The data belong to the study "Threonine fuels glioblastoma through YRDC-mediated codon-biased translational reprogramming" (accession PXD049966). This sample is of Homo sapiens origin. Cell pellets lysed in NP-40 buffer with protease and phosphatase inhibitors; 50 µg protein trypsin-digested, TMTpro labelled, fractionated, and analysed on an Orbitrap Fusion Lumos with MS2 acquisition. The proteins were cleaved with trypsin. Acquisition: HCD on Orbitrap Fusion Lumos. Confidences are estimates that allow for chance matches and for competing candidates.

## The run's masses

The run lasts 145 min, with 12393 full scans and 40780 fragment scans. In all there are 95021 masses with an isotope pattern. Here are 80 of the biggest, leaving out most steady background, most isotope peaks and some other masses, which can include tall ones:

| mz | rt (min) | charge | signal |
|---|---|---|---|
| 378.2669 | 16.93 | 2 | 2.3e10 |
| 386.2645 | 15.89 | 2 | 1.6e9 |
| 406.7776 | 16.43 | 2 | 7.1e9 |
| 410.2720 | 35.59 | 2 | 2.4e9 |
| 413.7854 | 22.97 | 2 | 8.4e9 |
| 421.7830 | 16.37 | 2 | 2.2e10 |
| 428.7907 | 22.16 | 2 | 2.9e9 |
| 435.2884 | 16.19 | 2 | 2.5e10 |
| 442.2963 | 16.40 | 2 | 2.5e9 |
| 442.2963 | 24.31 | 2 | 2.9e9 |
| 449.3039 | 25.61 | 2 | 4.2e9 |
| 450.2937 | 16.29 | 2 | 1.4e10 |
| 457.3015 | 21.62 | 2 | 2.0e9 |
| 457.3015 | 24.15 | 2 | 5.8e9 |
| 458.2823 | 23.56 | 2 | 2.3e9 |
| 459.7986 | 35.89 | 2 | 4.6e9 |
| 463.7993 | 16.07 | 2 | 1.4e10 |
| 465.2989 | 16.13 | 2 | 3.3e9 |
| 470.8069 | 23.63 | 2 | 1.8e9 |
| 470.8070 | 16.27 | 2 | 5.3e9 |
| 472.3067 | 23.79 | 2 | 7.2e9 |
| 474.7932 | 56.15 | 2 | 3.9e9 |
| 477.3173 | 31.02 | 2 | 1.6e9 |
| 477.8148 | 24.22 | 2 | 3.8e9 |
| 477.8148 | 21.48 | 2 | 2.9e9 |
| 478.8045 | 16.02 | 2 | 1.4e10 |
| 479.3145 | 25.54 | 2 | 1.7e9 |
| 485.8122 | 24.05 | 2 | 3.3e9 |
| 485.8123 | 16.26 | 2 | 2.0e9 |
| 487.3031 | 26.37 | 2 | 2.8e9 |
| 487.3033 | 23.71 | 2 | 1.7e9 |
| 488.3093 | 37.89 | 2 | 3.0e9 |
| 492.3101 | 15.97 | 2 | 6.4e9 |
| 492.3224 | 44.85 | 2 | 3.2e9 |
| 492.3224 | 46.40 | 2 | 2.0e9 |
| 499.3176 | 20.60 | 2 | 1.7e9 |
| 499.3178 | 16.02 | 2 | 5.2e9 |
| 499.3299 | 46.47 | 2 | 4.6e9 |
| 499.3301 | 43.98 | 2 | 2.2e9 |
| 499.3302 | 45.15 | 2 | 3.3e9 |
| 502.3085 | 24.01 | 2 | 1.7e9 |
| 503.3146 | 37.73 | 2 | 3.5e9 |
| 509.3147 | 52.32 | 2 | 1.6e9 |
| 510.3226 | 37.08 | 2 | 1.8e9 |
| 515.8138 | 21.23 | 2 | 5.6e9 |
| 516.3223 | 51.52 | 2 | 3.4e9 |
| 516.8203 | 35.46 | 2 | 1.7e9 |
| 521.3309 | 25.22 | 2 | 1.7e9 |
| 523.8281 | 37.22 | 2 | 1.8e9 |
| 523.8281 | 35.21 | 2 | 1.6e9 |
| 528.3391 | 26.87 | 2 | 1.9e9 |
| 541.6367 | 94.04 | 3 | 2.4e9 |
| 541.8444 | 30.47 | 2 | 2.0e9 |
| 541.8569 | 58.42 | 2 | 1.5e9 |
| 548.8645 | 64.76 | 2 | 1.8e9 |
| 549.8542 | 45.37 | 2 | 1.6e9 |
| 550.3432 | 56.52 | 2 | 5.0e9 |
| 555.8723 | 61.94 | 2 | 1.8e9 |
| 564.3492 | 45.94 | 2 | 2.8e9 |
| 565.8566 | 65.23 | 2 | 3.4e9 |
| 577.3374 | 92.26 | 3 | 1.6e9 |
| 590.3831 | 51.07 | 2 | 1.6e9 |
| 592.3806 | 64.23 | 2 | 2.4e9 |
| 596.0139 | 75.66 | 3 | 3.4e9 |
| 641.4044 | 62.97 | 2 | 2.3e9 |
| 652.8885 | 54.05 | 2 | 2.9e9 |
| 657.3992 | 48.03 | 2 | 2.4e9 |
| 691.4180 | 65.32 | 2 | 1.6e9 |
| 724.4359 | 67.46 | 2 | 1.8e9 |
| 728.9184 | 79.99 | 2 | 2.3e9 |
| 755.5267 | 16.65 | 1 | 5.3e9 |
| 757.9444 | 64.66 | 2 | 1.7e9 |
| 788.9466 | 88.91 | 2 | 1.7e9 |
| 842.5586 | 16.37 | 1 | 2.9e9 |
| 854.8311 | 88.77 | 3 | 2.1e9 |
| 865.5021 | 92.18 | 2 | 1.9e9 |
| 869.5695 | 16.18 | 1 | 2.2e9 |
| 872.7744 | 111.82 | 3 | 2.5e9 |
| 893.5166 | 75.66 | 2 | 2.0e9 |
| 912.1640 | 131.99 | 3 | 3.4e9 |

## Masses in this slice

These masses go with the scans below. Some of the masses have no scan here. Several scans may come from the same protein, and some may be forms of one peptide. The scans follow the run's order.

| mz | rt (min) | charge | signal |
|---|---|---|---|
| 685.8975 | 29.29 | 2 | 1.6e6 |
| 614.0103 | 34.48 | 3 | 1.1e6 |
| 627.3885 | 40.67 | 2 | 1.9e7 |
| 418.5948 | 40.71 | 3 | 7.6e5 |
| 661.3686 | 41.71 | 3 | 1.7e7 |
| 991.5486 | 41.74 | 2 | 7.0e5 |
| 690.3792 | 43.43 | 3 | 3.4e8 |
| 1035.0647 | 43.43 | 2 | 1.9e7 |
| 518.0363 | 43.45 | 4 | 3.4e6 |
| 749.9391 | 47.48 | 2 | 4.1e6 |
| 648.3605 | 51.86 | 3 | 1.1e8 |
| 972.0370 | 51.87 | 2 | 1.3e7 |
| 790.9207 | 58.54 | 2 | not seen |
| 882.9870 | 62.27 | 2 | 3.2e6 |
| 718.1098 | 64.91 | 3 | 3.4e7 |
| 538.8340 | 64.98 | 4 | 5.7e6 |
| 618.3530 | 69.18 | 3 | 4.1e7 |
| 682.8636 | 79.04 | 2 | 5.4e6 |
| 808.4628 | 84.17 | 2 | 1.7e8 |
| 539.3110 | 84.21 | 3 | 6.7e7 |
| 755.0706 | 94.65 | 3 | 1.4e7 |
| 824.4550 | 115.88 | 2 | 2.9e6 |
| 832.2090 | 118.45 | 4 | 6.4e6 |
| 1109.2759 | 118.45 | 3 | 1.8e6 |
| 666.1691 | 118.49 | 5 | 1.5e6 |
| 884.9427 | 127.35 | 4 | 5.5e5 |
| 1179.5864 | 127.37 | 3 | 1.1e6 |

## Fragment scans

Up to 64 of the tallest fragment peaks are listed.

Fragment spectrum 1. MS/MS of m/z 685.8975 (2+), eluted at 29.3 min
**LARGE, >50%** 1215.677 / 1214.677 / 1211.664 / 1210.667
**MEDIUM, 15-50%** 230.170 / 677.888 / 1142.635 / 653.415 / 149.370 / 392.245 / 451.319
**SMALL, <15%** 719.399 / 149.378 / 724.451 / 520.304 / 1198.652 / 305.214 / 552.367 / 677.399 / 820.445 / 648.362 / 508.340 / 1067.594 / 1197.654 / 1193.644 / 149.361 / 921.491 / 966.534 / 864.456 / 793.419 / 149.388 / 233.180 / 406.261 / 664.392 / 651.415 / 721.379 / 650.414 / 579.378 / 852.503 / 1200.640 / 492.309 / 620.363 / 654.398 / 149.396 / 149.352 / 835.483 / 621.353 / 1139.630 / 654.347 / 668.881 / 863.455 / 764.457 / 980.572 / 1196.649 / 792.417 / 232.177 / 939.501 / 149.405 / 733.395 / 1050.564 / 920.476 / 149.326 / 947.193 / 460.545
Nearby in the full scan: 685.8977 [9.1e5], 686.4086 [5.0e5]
Suggested sequence: (+304.21)-TNSNAAGK(+304.21)
Confidence in the match: strong, 90%
Other possibilities: nothing close
Assigned peaks: 451.319 (y1) | 508.340 (y2) | 579.378 (y3) | 650.414 (y4) | 764.457 (y5) | 406.261 (b1) | 520.304 (b2) | 721.379 (b4) | 792.417 (b5) | 863.455 (b6) | 920.476 (b7) | 492.309 (a2) | 305.214 (whole tag)

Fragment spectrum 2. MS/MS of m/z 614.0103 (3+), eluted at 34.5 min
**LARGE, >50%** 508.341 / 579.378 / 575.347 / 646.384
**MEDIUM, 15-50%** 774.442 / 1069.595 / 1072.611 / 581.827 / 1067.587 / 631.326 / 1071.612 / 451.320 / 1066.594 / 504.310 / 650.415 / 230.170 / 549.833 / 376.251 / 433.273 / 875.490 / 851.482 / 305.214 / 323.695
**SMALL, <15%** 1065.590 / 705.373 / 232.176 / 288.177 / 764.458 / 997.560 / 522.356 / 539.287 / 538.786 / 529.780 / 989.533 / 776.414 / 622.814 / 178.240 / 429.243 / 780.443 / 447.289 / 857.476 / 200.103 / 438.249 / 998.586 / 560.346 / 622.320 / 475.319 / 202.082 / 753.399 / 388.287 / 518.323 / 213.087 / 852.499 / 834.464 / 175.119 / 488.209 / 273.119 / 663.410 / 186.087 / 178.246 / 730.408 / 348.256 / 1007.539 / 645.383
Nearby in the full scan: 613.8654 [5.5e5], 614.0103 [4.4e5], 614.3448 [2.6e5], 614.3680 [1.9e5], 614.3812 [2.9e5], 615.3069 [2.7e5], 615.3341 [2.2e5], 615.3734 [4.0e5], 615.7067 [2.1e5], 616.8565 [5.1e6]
Relative to scan 1, the neutral mass is about 469.23 Da heavier. Shared peaks include that scan's y1, y2, y3, y4 and y5. Moved by the same mass: scan 1's b1 to 875.490 (b6 here), b2 to 989.533 (b7 here).
Suggested sequence: (+304.21)-QAAAQTNSNAAGK(+304.21)
Confidence in the match: very strong, 99%
Other possibilities: nothing close
Assigned peaks: 451.320 (y1) | 508.341 (y2) | 579.378 (y3) | 650.415 (y4) | 764.458 (y5) | 851.482 (y6) | 433.273 (b1) | 504.310 (b2) | 575.347 (b3) | 646.384 (b4) | 774.442 (b5) | 875.490 (b6) | 989.533 (b7) | 834.464 (y6-17) | 857.476 (b6-18) | 186.087 (int. NA) | 200.103 (int. AQ) | 202.082 (int. NS) | 273.119 (int. SNA) | 305.214 (whole tag)

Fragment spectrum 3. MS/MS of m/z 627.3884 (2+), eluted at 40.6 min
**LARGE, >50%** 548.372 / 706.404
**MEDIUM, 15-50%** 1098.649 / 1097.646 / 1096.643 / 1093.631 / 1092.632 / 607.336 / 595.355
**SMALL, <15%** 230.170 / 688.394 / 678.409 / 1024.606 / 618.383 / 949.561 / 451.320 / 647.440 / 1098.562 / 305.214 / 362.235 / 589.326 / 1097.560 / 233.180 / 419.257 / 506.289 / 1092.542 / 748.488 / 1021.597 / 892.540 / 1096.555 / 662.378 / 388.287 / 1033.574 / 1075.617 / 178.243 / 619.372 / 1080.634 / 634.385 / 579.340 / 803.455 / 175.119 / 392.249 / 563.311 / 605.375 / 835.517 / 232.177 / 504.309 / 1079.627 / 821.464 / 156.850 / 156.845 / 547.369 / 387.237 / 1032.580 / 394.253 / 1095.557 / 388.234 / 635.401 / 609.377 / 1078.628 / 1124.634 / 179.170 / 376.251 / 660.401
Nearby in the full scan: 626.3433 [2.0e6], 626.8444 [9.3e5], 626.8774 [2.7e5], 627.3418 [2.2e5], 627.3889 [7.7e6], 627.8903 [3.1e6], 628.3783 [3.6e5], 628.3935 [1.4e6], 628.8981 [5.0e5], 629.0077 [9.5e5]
Suggested sequence: (+304.21)-GGSTVPK(+304.21)
Confidence in the match: very strong, 99%
Other possibilities: nothing close
Assigned peaks: 451.320 (y1) | 548.372 (y2) | 647.440 (y3) | 748.488 (y4) | 835.517 (y5) | 892.540 (y6) | 362.235 (b1) | 419.257 (b2) | 506.289 (b3) | 607.336 (b4) | 706.404 (b5) | 803.455 (b6) | 589.326 (b4-18) | 688.394 (b5-18) | 579.340 (a4) | 678.409 (a5) | 618.383 (prec-18^2) | 305.214 (whole tag)

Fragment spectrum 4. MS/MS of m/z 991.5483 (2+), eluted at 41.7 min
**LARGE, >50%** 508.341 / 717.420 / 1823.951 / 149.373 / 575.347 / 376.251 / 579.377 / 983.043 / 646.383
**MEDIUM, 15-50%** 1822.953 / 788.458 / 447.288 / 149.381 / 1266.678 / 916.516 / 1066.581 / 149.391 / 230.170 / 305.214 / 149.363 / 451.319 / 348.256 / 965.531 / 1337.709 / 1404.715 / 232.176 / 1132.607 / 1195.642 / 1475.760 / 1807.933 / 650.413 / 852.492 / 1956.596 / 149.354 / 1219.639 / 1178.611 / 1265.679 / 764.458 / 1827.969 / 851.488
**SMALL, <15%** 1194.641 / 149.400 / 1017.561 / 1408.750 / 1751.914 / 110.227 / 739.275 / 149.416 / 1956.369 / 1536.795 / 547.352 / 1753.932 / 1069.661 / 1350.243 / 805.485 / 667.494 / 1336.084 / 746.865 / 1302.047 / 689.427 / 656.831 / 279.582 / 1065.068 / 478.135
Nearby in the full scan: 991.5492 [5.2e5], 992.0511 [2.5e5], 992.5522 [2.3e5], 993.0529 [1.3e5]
Compared with scan 2, this peptide measures about 142.07 Da heavier. The peaks in common include that scan's y1, y2, y3, y4, y5 and y6. Moved by the same mass: that scan's b1 to 575.347 (b3 here), b2 to 646.383 (b4 here), b3 to 717.420 (b5 here), b4 to 788.458 (b6 here), b5 to 916.516 (b7 here).
Suggested sequence: (+304.21)-AAQAAAQTNSNAAGK(+304.21)
Confidence in the match: very strong, 99%
Other possibilities: nothing close
Assigned peaks: 451.319 (y1) | 508.341 (y2) | 579.377 (y3) | 650.413 (y4) | 764.458 (y5) | 851.488 (y6) | 965.531 (y7) | 1066.581 (y8) | 1194.641 (y9) | 1265.679 (y10) | 376.251 (b1) | 447.288 (b2) | 575.347 (b3) | 646.383 (b4) | 717.420 (b5) | 788.458 (b6) | 916.516 (b7) | 1017.561 (b8) | 348.256 (a1) | 547.352 (a3) | 689.427 (a5) | 983.043 (prec-17^2) | 305.214 (whole tag) | 1195.642 (y9+i)

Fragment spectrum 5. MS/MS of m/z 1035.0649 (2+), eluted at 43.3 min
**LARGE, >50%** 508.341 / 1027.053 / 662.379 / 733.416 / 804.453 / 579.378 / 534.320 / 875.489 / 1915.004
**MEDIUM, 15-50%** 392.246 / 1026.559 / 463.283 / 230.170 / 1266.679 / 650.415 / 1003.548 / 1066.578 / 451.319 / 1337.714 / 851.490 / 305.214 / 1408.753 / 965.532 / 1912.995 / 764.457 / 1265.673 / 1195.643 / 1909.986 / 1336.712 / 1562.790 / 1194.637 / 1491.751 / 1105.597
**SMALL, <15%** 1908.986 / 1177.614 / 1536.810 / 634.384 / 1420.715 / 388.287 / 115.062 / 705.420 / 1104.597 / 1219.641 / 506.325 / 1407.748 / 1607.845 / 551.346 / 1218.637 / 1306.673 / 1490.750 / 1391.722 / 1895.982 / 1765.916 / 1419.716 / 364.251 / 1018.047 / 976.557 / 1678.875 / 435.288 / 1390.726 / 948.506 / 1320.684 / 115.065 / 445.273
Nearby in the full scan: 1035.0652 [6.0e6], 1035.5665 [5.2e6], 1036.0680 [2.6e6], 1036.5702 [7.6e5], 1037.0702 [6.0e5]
Compared with scan 4, this peptide measures about 87.03 Da heavier. Recurring here: that scan's y3, y4, y5, y6, y7, y8, y9 and y10. Shifted by that mass: that scan's b1 to 463.283 (b2 here), b2 to 534.320 (b3 here), b3 to 662.379 (b4 here), b4 to 733.416 (b5 here), b5 to 804.453 (b6 here).
Suggested sequence: (+304.21)-SAAQAAAQTNSNAAGK(+304.21)
Confidence in the match: very strong, 99%
Other possibilities: nothing close
Assigned peaks: 451.319 (y1) | 508.341 (y2) | 579.378 (y3) | 650.415 (y4) | 764.457 (y5) | 851.490 (y6) | 965.532 (y7) | 1066.578 (y8) | 1194.637 (y9) | 1265.673 (y10) | 1336.712 (y11) | 1407.748 (y12) | 392.246 (b1) | 463.283 (b2) | 534.320 (b3) | 662.379 (b4) | 733.416 (b5) | 804.453 (b6) | 875.489 (b7) | 1003.548 (b8) | 1104.597 (b9) | 1218.637 (b10) | 1419.716 (b12) | 1490.750 (b13) | 948.506 (y7-17) | 1177.614 (y9-17) | 1390.726 (y12-17) | 445.273 (b2-18) | 364.251 (a1) | 435.288 (a2) | 506.325 (a3) | 634.384 (a4) | 705.420 (a5) | 1391.722 (a12) | 1026.559 (prec-17^2) | 305.214 (whole tag) | 1027.053 (prec-17^2+i) | 1105.597 (b9+i) | 1195.643 (y9+i) | 1219.641 (b10+i) | 1420.715 (b12+i) | 1491.751 (b13+i)

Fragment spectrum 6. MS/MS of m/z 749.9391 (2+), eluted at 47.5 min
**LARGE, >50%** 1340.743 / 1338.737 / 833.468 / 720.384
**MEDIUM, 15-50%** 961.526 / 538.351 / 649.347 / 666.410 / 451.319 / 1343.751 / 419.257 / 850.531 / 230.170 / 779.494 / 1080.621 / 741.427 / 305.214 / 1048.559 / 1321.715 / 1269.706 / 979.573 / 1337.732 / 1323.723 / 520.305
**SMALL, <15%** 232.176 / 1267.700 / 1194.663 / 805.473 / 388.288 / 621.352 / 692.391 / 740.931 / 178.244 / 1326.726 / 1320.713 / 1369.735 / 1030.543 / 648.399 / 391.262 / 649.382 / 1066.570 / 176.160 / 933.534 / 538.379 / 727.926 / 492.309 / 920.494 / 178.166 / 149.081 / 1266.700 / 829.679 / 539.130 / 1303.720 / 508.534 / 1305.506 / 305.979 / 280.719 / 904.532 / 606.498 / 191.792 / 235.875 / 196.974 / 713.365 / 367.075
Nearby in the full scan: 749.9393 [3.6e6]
Suggested sequence: (+304.21)-NTEALQSK(+304.21)
Confidence in the match: very strong, 99%
Other possibilities: nothing close
Assigned peaks: 451.319 (y1) | 538.351 (y2) | 666.410 (y3) | 779.494 (y4) | 850.531 (y5) | 979.573 (y6) | 1080.621 (y7) | 419.257 (b1) | 520.305 (b2) | 649.347 (b3) | 720.384 (b4) | 833.468 (b5) | 961.526 (b6) | 1048.559 (b7) | 648.399 (y3-18) | 649.382 (y3-17) | 1030.543 (b7-18) | 391.262 (a1) | 492.309 (a2) | 621.352 (a3) | 692.391 (a4) | 805.473 (a5) | 933.534 (a6) | 740.931 (prec-18^2) | 741.427 (prec-17^2) | 305.214 (whole tag)

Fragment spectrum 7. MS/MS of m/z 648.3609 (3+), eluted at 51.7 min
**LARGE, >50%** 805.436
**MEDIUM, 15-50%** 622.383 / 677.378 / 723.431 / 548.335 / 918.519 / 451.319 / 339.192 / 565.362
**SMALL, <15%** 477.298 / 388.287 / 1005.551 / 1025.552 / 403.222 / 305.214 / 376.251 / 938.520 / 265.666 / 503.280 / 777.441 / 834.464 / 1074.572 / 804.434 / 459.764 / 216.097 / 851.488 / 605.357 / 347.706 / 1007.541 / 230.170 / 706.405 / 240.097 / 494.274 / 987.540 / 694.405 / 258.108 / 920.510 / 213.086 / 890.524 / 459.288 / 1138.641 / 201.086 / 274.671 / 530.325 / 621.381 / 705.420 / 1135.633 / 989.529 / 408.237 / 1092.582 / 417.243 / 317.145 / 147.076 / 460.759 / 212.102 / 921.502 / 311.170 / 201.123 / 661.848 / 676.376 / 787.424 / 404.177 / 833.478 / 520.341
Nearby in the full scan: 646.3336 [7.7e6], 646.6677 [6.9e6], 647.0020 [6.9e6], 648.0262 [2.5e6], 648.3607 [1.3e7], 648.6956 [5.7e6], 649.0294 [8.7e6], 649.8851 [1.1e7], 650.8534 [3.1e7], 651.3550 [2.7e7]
Suggested sequence: (+304.21)-ATAEQISSQTGNK(+304.21)
Confidence in the match: very strong, 99%
Other possibilities: nothing close
Assigned peaks: 451.319 (y1) | 565.362 (y2) | 622.383 (y3) | 723.431 (y4) | 851.488 (y5) | 938.520 (y6) | 1025.552 (y7) | 1138.641 (y8) | 376.251 (b1) | 477.298 (b2) | 548.335 (b3) | 677.378 (b4) | 805.436 (b5) | 918.519 (b6) | 1005.551 (b7) | 1092.582 (b8) | 274.671 (y2-17^2) | 605.357 (y3-17) | 705.420 (y4-18) | 706.405 (y4-17) | 833.478 (y5-18) | 834.464 (y5-17) | 417.243 (y5-18^2) | 920.510 (y6-18) | 921.502 (y6-17) | 460.759 (y6-18^2) | 1007.541 (y7-18) | 459.288 (b2-18) | 530.325 (b3-18) | 787.424 (b5-18) | 987.540 (b7-18) | 1074.572 (b8-18) | 520.341 (a3) | 777.441 (a5) | 890.524 (a6) | 201.086 (int. AE) | 201.123 (int. IS) | 216.097 (int. SQ) | 240.097 (int. EQ-18) | 258.108 (int. EQ) | 317.145 (int. SQT) | 404.177 (int. SSQT) | 305.214 (whole tag)

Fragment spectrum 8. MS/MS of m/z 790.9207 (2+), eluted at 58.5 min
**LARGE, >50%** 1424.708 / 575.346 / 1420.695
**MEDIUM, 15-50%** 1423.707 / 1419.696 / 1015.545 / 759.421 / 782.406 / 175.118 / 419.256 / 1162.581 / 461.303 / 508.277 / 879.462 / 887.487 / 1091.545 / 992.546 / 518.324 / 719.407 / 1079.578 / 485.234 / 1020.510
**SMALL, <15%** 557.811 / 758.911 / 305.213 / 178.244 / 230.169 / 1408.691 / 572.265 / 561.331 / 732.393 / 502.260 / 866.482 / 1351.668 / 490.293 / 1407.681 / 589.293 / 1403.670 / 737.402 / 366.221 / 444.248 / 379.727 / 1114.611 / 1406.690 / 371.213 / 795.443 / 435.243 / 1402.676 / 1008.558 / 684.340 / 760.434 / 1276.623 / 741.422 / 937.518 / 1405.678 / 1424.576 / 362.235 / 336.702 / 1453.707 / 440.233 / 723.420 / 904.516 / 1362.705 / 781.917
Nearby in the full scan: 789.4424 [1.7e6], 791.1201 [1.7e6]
Suggested sequence: (+304.21)-NAAGNFISPTER
Confidence in the match: very strong, 99%
Other possibilities: nothing close
Assigned peaks: 175.118 (y1) | 502.260 (y4) | 589.293 (y5) | 1020.510 (y9) | 1091.545 (y10) | 1162.581 (y11) | 419.256 (b1) | 490.293 (b2) | 561.331 (b3) | 732.393 (b5) | 879.462 (b6) | 992.546 (b7) | 1079.578 (b8) | 485.234 (y4-17) | 572.265 (y5-17) | 781.917 (prec-18^2) | 782.406 (prec-17^2) | 305.213 (whole tag)

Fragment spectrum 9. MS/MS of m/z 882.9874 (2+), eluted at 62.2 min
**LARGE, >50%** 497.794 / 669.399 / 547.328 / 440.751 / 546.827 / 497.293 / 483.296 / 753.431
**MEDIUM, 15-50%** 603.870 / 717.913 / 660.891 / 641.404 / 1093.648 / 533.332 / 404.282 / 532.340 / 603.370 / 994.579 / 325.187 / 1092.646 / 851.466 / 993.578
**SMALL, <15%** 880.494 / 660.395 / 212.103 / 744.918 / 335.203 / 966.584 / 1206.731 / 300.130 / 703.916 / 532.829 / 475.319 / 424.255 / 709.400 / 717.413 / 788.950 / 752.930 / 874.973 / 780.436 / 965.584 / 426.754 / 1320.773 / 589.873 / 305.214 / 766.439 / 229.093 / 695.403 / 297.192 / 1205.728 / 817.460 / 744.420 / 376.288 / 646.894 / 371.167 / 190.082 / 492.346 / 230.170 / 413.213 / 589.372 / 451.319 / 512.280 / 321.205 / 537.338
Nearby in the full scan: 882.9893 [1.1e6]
Suggested sequence: (+304.21)-VAGHPNIVINNAAGN
Confidence in the match: very strong, 99%
Other possibilities: nothing close
Assigned peaks: 190.082 (y2) | 404.282 (b1) | 475.319 (b2) | 532.340 (b3) | 669.399 (b4) | 880.494 (b6) | 993.578 (b7) | 497.293 (b7^2) | 1092.646 (b8) | 546.827 (b8^2) | 1205.728 (b9) | 603.370 (b9^2) | 660.395 (b10^2) | 717.413 (b11^2) | 752.930 (b12^2) | 744.420 (b12-17^2) | 376.288 (a1) | 641.404 (a4) | 965.584 (a7) | 300.130 (int. NNA) | 325.187 (int. PNI) | 371.167 (int. NNAA) | 413.213 (int. INNA) | 424.255 (int. PNIV) | 537.338 (int. PNIVI) | 305.214 (whole tag)

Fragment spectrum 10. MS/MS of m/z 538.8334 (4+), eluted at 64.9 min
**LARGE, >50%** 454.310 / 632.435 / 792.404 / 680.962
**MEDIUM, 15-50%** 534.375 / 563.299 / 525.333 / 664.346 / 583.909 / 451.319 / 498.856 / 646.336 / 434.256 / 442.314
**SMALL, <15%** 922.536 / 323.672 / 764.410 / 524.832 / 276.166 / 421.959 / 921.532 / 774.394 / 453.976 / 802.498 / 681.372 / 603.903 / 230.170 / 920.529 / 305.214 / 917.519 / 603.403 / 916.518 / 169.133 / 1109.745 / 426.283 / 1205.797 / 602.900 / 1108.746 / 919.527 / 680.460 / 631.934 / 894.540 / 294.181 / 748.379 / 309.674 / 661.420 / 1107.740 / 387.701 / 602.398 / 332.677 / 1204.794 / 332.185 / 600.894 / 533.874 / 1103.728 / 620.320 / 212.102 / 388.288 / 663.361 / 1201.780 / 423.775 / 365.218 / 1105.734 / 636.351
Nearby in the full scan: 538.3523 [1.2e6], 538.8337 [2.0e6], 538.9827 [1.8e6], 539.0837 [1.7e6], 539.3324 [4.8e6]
Suggested sequence: (+304.21)-EETQPPVALK(+304.21)K(+304.21)
Confidence in the match: very strong, 99%
Other possibilities: nothing close
Assigned peaks: 451.319 (y1) | 442.314 (y2^2) | 498.856 (y3^2) | 534.375 (y4^2) | 583.909 (y5^2) | 632.435 (y6^2) | 421.959 (y6^3) | 680.962 (y7^2) | 454.310 (y7^3) | 434.256 (b1) | 563.299 (b2) | 664.346 (b3) | 792.404 (b4) | 646.336 (b3-18) | 774.394 (b4-18) | 636.351 (a3) | 764.410 (a4) | 294.181 (int. PPV) | 365.218 (int. PPVA) | 305.214 (whole tag)

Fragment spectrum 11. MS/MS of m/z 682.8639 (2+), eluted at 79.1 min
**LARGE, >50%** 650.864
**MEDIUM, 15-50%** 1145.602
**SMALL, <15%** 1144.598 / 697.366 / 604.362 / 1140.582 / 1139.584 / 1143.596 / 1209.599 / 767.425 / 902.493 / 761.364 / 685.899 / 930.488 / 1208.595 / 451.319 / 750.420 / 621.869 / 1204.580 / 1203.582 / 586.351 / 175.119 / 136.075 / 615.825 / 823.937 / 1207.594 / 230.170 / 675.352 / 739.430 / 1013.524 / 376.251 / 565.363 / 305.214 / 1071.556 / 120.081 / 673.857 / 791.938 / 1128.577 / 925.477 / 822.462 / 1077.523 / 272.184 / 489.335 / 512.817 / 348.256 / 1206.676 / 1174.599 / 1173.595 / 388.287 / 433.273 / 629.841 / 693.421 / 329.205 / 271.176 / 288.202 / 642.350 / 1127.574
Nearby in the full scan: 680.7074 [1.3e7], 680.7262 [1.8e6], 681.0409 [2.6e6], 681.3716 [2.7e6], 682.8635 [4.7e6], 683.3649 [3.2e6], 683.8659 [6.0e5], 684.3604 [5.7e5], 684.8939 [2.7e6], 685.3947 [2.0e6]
Suggested sequence: (+304.21)-ALDYYM(+15.99)LR
Confidence in the match: very strong, 99%
Other possibilities: nothing close
Assigned peaks: 175.119 (y1) | 288.202 (y2) | 761.364 (y5) | 376.251 (b1) | 489.335 (b2) | 604.362 (b3) | 767.425 (b4) | 930.488 (b5) | 1077.523 (b6) | 271.176 (y2-17) | 697.366 (y5-64) | 925.477 (y7-64) | 586.351 (b3-18) | 1013.524 (b6-64) | 348.256 (a1) | 739.430 (a4) | 902.493 (a5) | 650.864 (prec-64^2) | 673.857 (prec-18^2) | 136.075 (imm. Y) | 305.214 (whole tag)

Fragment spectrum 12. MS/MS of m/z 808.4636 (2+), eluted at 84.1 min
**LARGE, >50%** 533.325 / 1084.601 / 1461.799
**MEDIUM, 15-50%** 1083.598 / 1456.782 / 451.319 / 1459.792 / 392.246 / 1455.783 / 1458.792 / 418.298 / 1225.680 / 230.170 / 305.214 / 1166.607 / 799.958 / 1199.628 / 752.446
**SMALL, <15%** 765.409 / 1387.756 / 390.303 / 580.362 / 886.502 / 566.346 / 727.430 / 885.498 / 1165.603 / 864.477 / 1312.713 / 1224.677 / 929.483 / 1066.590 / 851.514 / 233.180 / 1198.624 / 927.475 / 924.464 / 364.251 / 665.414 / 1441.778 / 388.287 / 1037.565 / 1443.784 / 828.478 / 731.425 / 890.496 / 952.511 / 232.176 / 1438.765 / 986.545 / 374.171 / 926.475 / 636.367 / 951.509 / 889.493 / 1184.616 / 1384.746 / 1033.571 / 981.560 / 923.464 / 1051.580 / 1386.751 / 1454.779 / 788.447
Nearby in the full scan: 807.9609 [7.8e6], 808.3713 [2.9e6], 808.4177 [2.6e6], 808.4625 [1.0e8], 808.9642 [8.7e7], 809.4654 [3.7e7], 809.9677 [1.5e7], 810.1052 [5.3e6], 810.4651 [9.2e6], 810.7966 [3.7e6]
Suggested sequence: (+304.21)-LDPTGTFEK(+304.21)
Confidence in the match: very strong, 99%
Other possibilities: nothing close
Assigned peaks: 451.319 (y1) | 580.362 (y2) | 727.430 (y3) | 828.478 (y4) | 885.498 (y5) | 986.545 (y6) | 1083.598 (y7) | 1198.624 (y8) | 418.298 (b1) | 533.325 (b2) | 731.425 (b4) | 788.447 (b5) | 889.493 (b6) | 1165.603 (b8) | 390.303 (a1) | 305.214 (whole tag) | 886.502 (y5+i)

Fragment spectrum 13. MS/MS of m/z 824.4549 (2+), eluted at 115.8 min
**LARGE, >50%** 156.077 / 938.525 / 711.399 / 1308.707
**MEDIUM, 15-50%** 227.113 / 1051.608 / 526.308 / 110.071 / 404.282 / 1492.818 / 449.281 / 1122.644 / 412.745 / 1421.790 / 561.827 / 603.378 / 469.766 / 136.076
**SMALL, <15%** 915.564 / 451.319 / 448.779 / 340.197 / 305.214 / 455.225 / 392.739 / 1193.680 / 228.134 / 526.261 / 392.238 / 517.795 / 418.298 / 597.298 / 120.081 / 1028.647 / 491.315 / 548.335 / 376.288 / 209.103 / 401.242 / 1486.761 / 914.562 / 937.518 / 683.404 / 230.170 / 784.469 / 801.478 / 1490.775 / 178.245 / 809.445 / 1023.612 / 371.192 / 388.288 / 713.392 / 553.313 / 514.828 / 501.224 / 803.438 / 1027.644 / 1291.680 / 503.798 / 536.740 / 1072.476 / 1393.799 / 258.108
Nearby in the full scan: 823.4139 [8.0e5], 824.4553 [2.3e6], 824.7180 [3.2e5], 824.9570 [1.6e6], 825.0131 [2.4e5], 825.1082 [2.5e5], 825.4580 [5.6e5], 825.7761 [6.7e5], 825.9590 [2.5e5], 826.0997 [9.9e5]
Suggested sequence: (+304.21)-VSGYLNLAADLAH
Confidence in the match: very strong, 99%
Other possibilities: nothing close
Assigned peaks: 156.077 (y1) | 227.113 (y2) | 340.197 (y3) | 455.225 (y4) | 526.261 (y5) | 597.298 (y6) | 404.282 (b1) | 491.315 (b2) | 548.335 (b3) | 711.399 (b4) | 938.525 (b6) | 1051.608 (b7) | 1122.644 (b8) | 1193.680 (b9) | 1308.707 (b10) | 1421.790 (b11) | 1492.818 (b12) | 209.103 (y2-18) | 1291.680 (b10-17) | 376.288 (a1) | 683.404 (a4) | 1023.612 (a7) | 1393.799 (a11) | 228.134 (int. LN) | 258.108 (int. AAD) | 371.192 (int. LAAD) | 110.071 (imm. H) | 136.076 (imm. Y) | 305.214 (whole tag)

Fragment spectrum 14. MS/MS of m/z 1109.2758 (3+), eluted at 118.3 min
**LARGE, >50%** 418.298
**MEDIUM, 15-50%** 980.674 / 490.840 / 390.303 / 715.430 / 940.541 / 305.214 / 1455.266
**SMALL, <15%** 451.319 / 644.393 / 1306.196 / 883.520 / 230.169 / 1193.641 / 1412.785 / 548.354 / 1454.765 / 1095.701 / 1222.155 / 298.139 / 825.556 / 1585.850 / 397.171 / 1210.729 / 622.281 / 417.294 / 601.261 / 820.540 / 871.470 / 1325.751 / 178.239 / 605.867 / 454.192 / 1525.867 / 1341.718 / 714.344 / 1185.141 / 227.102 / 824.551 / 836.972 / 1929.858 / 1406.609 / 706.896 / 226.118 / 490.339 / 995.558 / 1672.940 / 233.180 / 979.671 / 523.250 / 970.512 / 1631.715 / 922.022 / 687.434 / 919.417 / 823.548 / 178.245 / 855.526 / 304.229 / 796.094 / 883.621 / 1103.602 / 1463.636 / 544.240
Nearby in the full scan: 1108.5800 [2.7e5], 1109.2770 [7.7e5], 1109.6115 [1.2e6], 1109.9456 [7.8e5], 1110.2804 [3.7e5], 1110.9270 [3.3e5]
Suggested sequence: (+304.21)-IPEAPAGPPSDFGLFLSDDDPK(+304.21)K(+304.21)
Confidence in the match: very strong, 99%
Other possibilities: nothing close
Assigned peaks: 451.319 (y1) | 883.621 (y2) | 980.674 (y3) | 490.840 (y3^2) | 1095.701 (y4) | 548.354 (y4^2) | 1210.729 (y5) | 605.867 (y5^2) | 1325.751 (y6) | 1412.785 (y7) | 706.896 (y7^2) | 1525.867 (y8) | 1672.940 (y9) | 836.972 (y9^2) | 922.022 (y11^2) | 995.558 (y12^2) | 1193.641 (y16^2) | 1222.155 (y17^2) | 1306.196 (y19^2) | 1341.718 (y20^2) | 1454.765 (y22^2) | 418.298 (b1) | 644.393 (b3) | 715.430 (b4) | 883.520 (b6) | 940.541 (b7) | 390.303 (a1) | 687.434 (a4) | 855.526 (a6) | 1103.602 (prec-17^3) | 226.118 (int. PAG) | 227.102 (int. PE) | 298.139 (int. PEA) | 397.171 (int. PPSD) | 523.250 (int. PEAPAG) | 544.240 (int. PPSDF) | 601.261 (int. PPSDFG) | 305.214 (whole tag) | 1455.266 (y22^2+i)

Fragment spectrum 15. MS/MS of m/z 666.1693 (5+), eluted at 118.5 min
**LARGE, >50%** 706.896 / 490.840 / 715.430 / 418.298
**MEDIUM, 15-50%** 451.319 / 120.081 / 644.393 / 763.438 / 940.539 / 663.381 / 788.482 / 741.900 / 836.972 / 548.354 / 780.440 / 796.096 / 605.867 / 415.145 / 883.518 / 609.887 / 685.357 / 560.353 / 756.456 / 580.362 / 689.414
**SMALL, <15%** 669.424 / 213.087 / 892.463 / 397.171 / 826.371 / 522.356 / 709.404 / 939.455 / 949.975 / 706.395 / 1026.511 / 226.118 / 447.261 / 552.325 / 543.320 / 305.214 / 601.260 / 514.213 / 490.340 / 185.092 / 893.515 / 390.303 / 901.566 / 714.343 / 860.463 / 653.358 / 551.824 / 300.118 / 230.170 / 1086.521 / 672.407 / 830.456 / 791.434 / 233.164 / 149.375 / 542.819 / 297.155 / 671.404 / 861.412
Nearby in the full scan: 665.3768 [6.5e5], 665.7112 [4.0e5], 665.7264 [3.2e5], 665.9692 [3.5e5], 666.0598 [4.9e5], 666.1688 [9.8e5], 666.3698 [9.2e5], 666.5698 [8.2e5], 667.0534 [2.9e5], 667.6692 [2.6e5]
Suggested sequence: (+304.21)-IPEAPAGPPSDFGLFLSDDDPK(+304.21)K(+304.21) picked at isotope +1
Confidence in the match: very strong, 99%
Other possibilities: nothing close
Assigned peaks: 451.319 (y1) | 490.840 (y3^2) | 548.354 (y4^2) | 605.867 (y5^2) | 663.381 (y6^2) | 706.896 (y7^2) | 763.438 (y8^2) | 836.972 (y9^2) | 893.515 (y10^2) | 796.096 (y16^3) | 418.298 (b1) | 644.393 (b3) | 715.430 (b4) | 883.518 (b6) | 940.539 (b7) | 390.303 (a1) | 185.092 (int. PS) | 213.087 (int. DP) | 226.118 (int. PAG) | 297.155 (int. APAG) | 300.118 (int. PSD) | 397.171 (int. PPSD) | 601.260 (int. PPSDFG) | 120.081 (imm. F) | 305.214 (whole tag)

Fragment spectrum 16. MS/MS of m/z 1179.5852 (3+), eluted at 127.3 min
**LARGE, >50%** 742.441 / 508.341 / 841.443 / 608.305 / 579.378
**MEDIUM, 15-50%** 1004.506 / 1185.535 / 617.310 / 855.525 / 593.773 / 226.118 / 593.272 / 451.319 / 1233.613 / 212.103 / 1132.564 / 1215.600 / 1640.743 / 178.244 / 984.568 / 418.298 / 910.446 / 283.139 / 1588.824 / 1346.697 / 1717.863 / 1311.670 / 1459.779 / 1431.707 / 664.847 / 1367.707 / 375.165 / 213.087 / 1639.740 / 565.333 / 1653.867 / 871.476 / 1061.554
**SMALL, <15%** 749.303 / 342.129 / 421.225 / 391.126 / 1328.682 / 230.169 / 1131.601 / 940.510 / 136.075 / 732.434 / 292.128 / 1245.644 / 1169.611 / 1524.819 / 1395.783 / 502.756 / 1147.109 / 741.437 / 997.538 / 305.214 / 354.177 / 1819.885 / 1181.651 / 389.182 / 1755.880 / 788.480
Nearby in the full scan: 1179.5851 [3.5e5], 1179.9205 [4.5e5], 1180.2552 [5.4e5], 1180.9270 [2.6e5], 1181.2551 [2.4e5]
Suggested sequence: (+304.21)-LM(+15.99)FEYQTLLEEPQYGENM(+15.99)EIYAGK(+304.21)
Confidence in the match: very strong, 99%
Other possibilities: nothing close
Assigned peaks: 451.319 (y1) | 508.341 (y2) | 579.378 (y3) | 742.441 (y4) | 855.525 (y5) | 984.568 (y6) | 1131.601 (y7) | 1245.644 (y8) | 1431.707 (y10) | 1819.885 (y13) | 910.446 (y13^2) | 418.298 (b1) | 565.333 (b2) | 841.443 (b4) | 1004.506 (b5) | 1132.564 (b6) | 1233.613 (b7) | 1346.697 (b8) | 1459.779 (b9) | 1588.824 (b10) | 1717.863 (b11) | 1181.651 (y8-64) | 1367.707 (y10-64) | 1755.880 (y13-64) | 940.510 (b5-64) | 1169.611 (b7-64) | 1215.600 (b7-18) | 1328.682 (b8-18) | 1395.783 (b9-64) | 1524.819 (b10-64) | 1653.867 (b11-64) | 226.118 (int. PQ) | 292.128 (int. YQ) | 389.182 (int. PQY) | 391.126 (int. ENM(+15.99)) | 136.075 (imm. Y) | 305.214 (whole tag)

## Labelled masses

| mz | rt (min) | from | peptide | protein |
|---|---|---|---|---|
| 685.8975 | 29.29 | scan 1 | (+304.21)-TNSNAAGK(+304.21) | SERBP1 |
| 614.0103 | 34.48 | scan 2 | (+304.21)-QAAAQTNSNAAGK(+304.21) | SERBP1 |
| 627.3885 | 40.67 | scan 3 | (+304.21)-GGSTVPK(+304.21) | SLC39A7 |
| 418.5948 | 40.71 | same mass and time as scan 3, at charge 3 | (+304.21)-GGSTVPK(+304.21) | SLC39A7 |
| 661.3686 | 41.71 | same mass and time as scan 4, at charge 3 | (+304.21)-AAQAAAQTNSNAAGK(+304.21) | SERBP1 |
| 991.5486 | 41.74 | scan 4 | (+304.21)-AAQAAAQTNSNAAGK(+304.21) | SERBP1 |
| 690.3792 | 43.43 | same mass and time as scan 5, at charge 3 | (+304.21)-SAAQAAAQTNSNAAGK(+304.21) | SERBP1 |
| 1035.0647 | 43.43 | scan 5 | (+304.21)-SAAQAAAQTNSNAAGK(+304.21) | SERBP1 |
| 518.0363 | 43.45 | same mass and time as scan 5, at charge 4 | (+304.21)-SAAQAAAQTNSNAAGK(+304.21) | SERBP1 |
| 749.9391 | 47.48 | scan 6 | (+304.21)-NTEALQSK(+304.21) | DECR1 |
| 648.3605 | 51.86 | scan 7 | (+304.21)-ATAEQISSQTGNK(+304.21) | DECR1 |
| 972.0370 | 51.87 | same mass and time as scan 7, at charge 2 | (+304.21)-ATAEQISSQTGNK(+304.21) | DECR1 |
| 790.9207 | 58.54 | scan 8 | (+304.21)-NAAGNFISPTER | DECR1 |
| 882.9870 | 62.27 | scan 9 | (+304.21)-VAGHPNIVINNAAGN | DECR1 |
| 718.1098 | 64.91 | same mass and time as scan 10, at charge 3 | (+304.21)-EETQPPVALK(+304.21)K(+304.21) | SERBP1 |
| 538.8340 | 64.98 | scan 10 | (+304.21)-EETQPPVALK(+304.21)K(+304.21) | SERBP1 |
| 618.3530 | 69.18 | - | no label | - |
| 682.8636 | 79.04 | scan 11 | (+304.21)-ALDYYM(+15.99)LR | TLN1 |
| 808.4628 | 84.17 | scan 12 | (+304.21)-LDPTGTFEK(+304.21) | DECR1 |
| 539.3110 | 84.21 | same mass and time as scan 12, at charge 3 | (+304.21)-LDPTGTFEK(+304.21) | DECR1 |
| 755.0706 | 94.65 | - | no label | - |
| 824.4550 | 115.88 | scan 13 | (+304.21)-VSGYLNLAADLAH | SLC39A7 |
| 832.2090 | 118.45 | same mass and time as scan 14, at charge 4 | (+304.21)-IPEAPAGPPSDFGLFLSDDDPK(+304.21)K(+304.21) | TLN1 |
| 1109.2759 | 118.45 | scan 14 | (+304.21)-IPEAPAGPPSDFGLFLSDDDPK(+304.21)K(+304.21) | TLN1 |
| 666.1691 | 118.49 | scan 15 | (+304.21)-IPEAPAGPPSDFGLFLSDDDPK(+304.21)K(+304.21) picked at isotope +1 | TLN1 |
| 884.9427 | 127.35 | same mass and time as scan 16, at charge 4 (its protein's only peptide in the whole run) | (+304.21)-LM(+15.99)FEYQTLLEEPQYGENM(+15.99)EIYAGK(+304.21) | BABAM2 (rests on one peptide) |
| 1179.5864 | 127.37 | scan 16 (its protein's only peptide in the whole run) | (+304.21)-LM(+15.99)FEYQTLLEEPQYGENM(+15.99)EIYAGK(+304.21) | BABAM2 (rests on one peptide) |

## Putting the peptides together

- Scans 1, 2, 4, 5 and 10: 5 peptides of SERPINE1 mRNA-binding protein 1 (SERBP1, Q8NC51). These scans cover residues 53-68 and 93-103 of its 408 residues.
- Scans 3 and 13: 2 peptides of Zinc transporter SLC39A7 (SLC39A7, Q92504). These scans cover residues 291-297 and 317-329 of its 469 residues.
- Scans 6, 7, 8, 9 and 12: 5 peptides of 2,4-dienoyl-CoA reductase [(3E)-enoyl-CoA-producing], mitochondrial (DECR1, Q16698). These scans cover residues 35-42, 98-110, 134-155 and 252-260 of its 335 residues.
- Scans 11, 14 and 15: 2 peptides of Talin-1 (TLN1, Q9Y490). These scans cover residues 36-58 and 67-74 of its 2541 residues.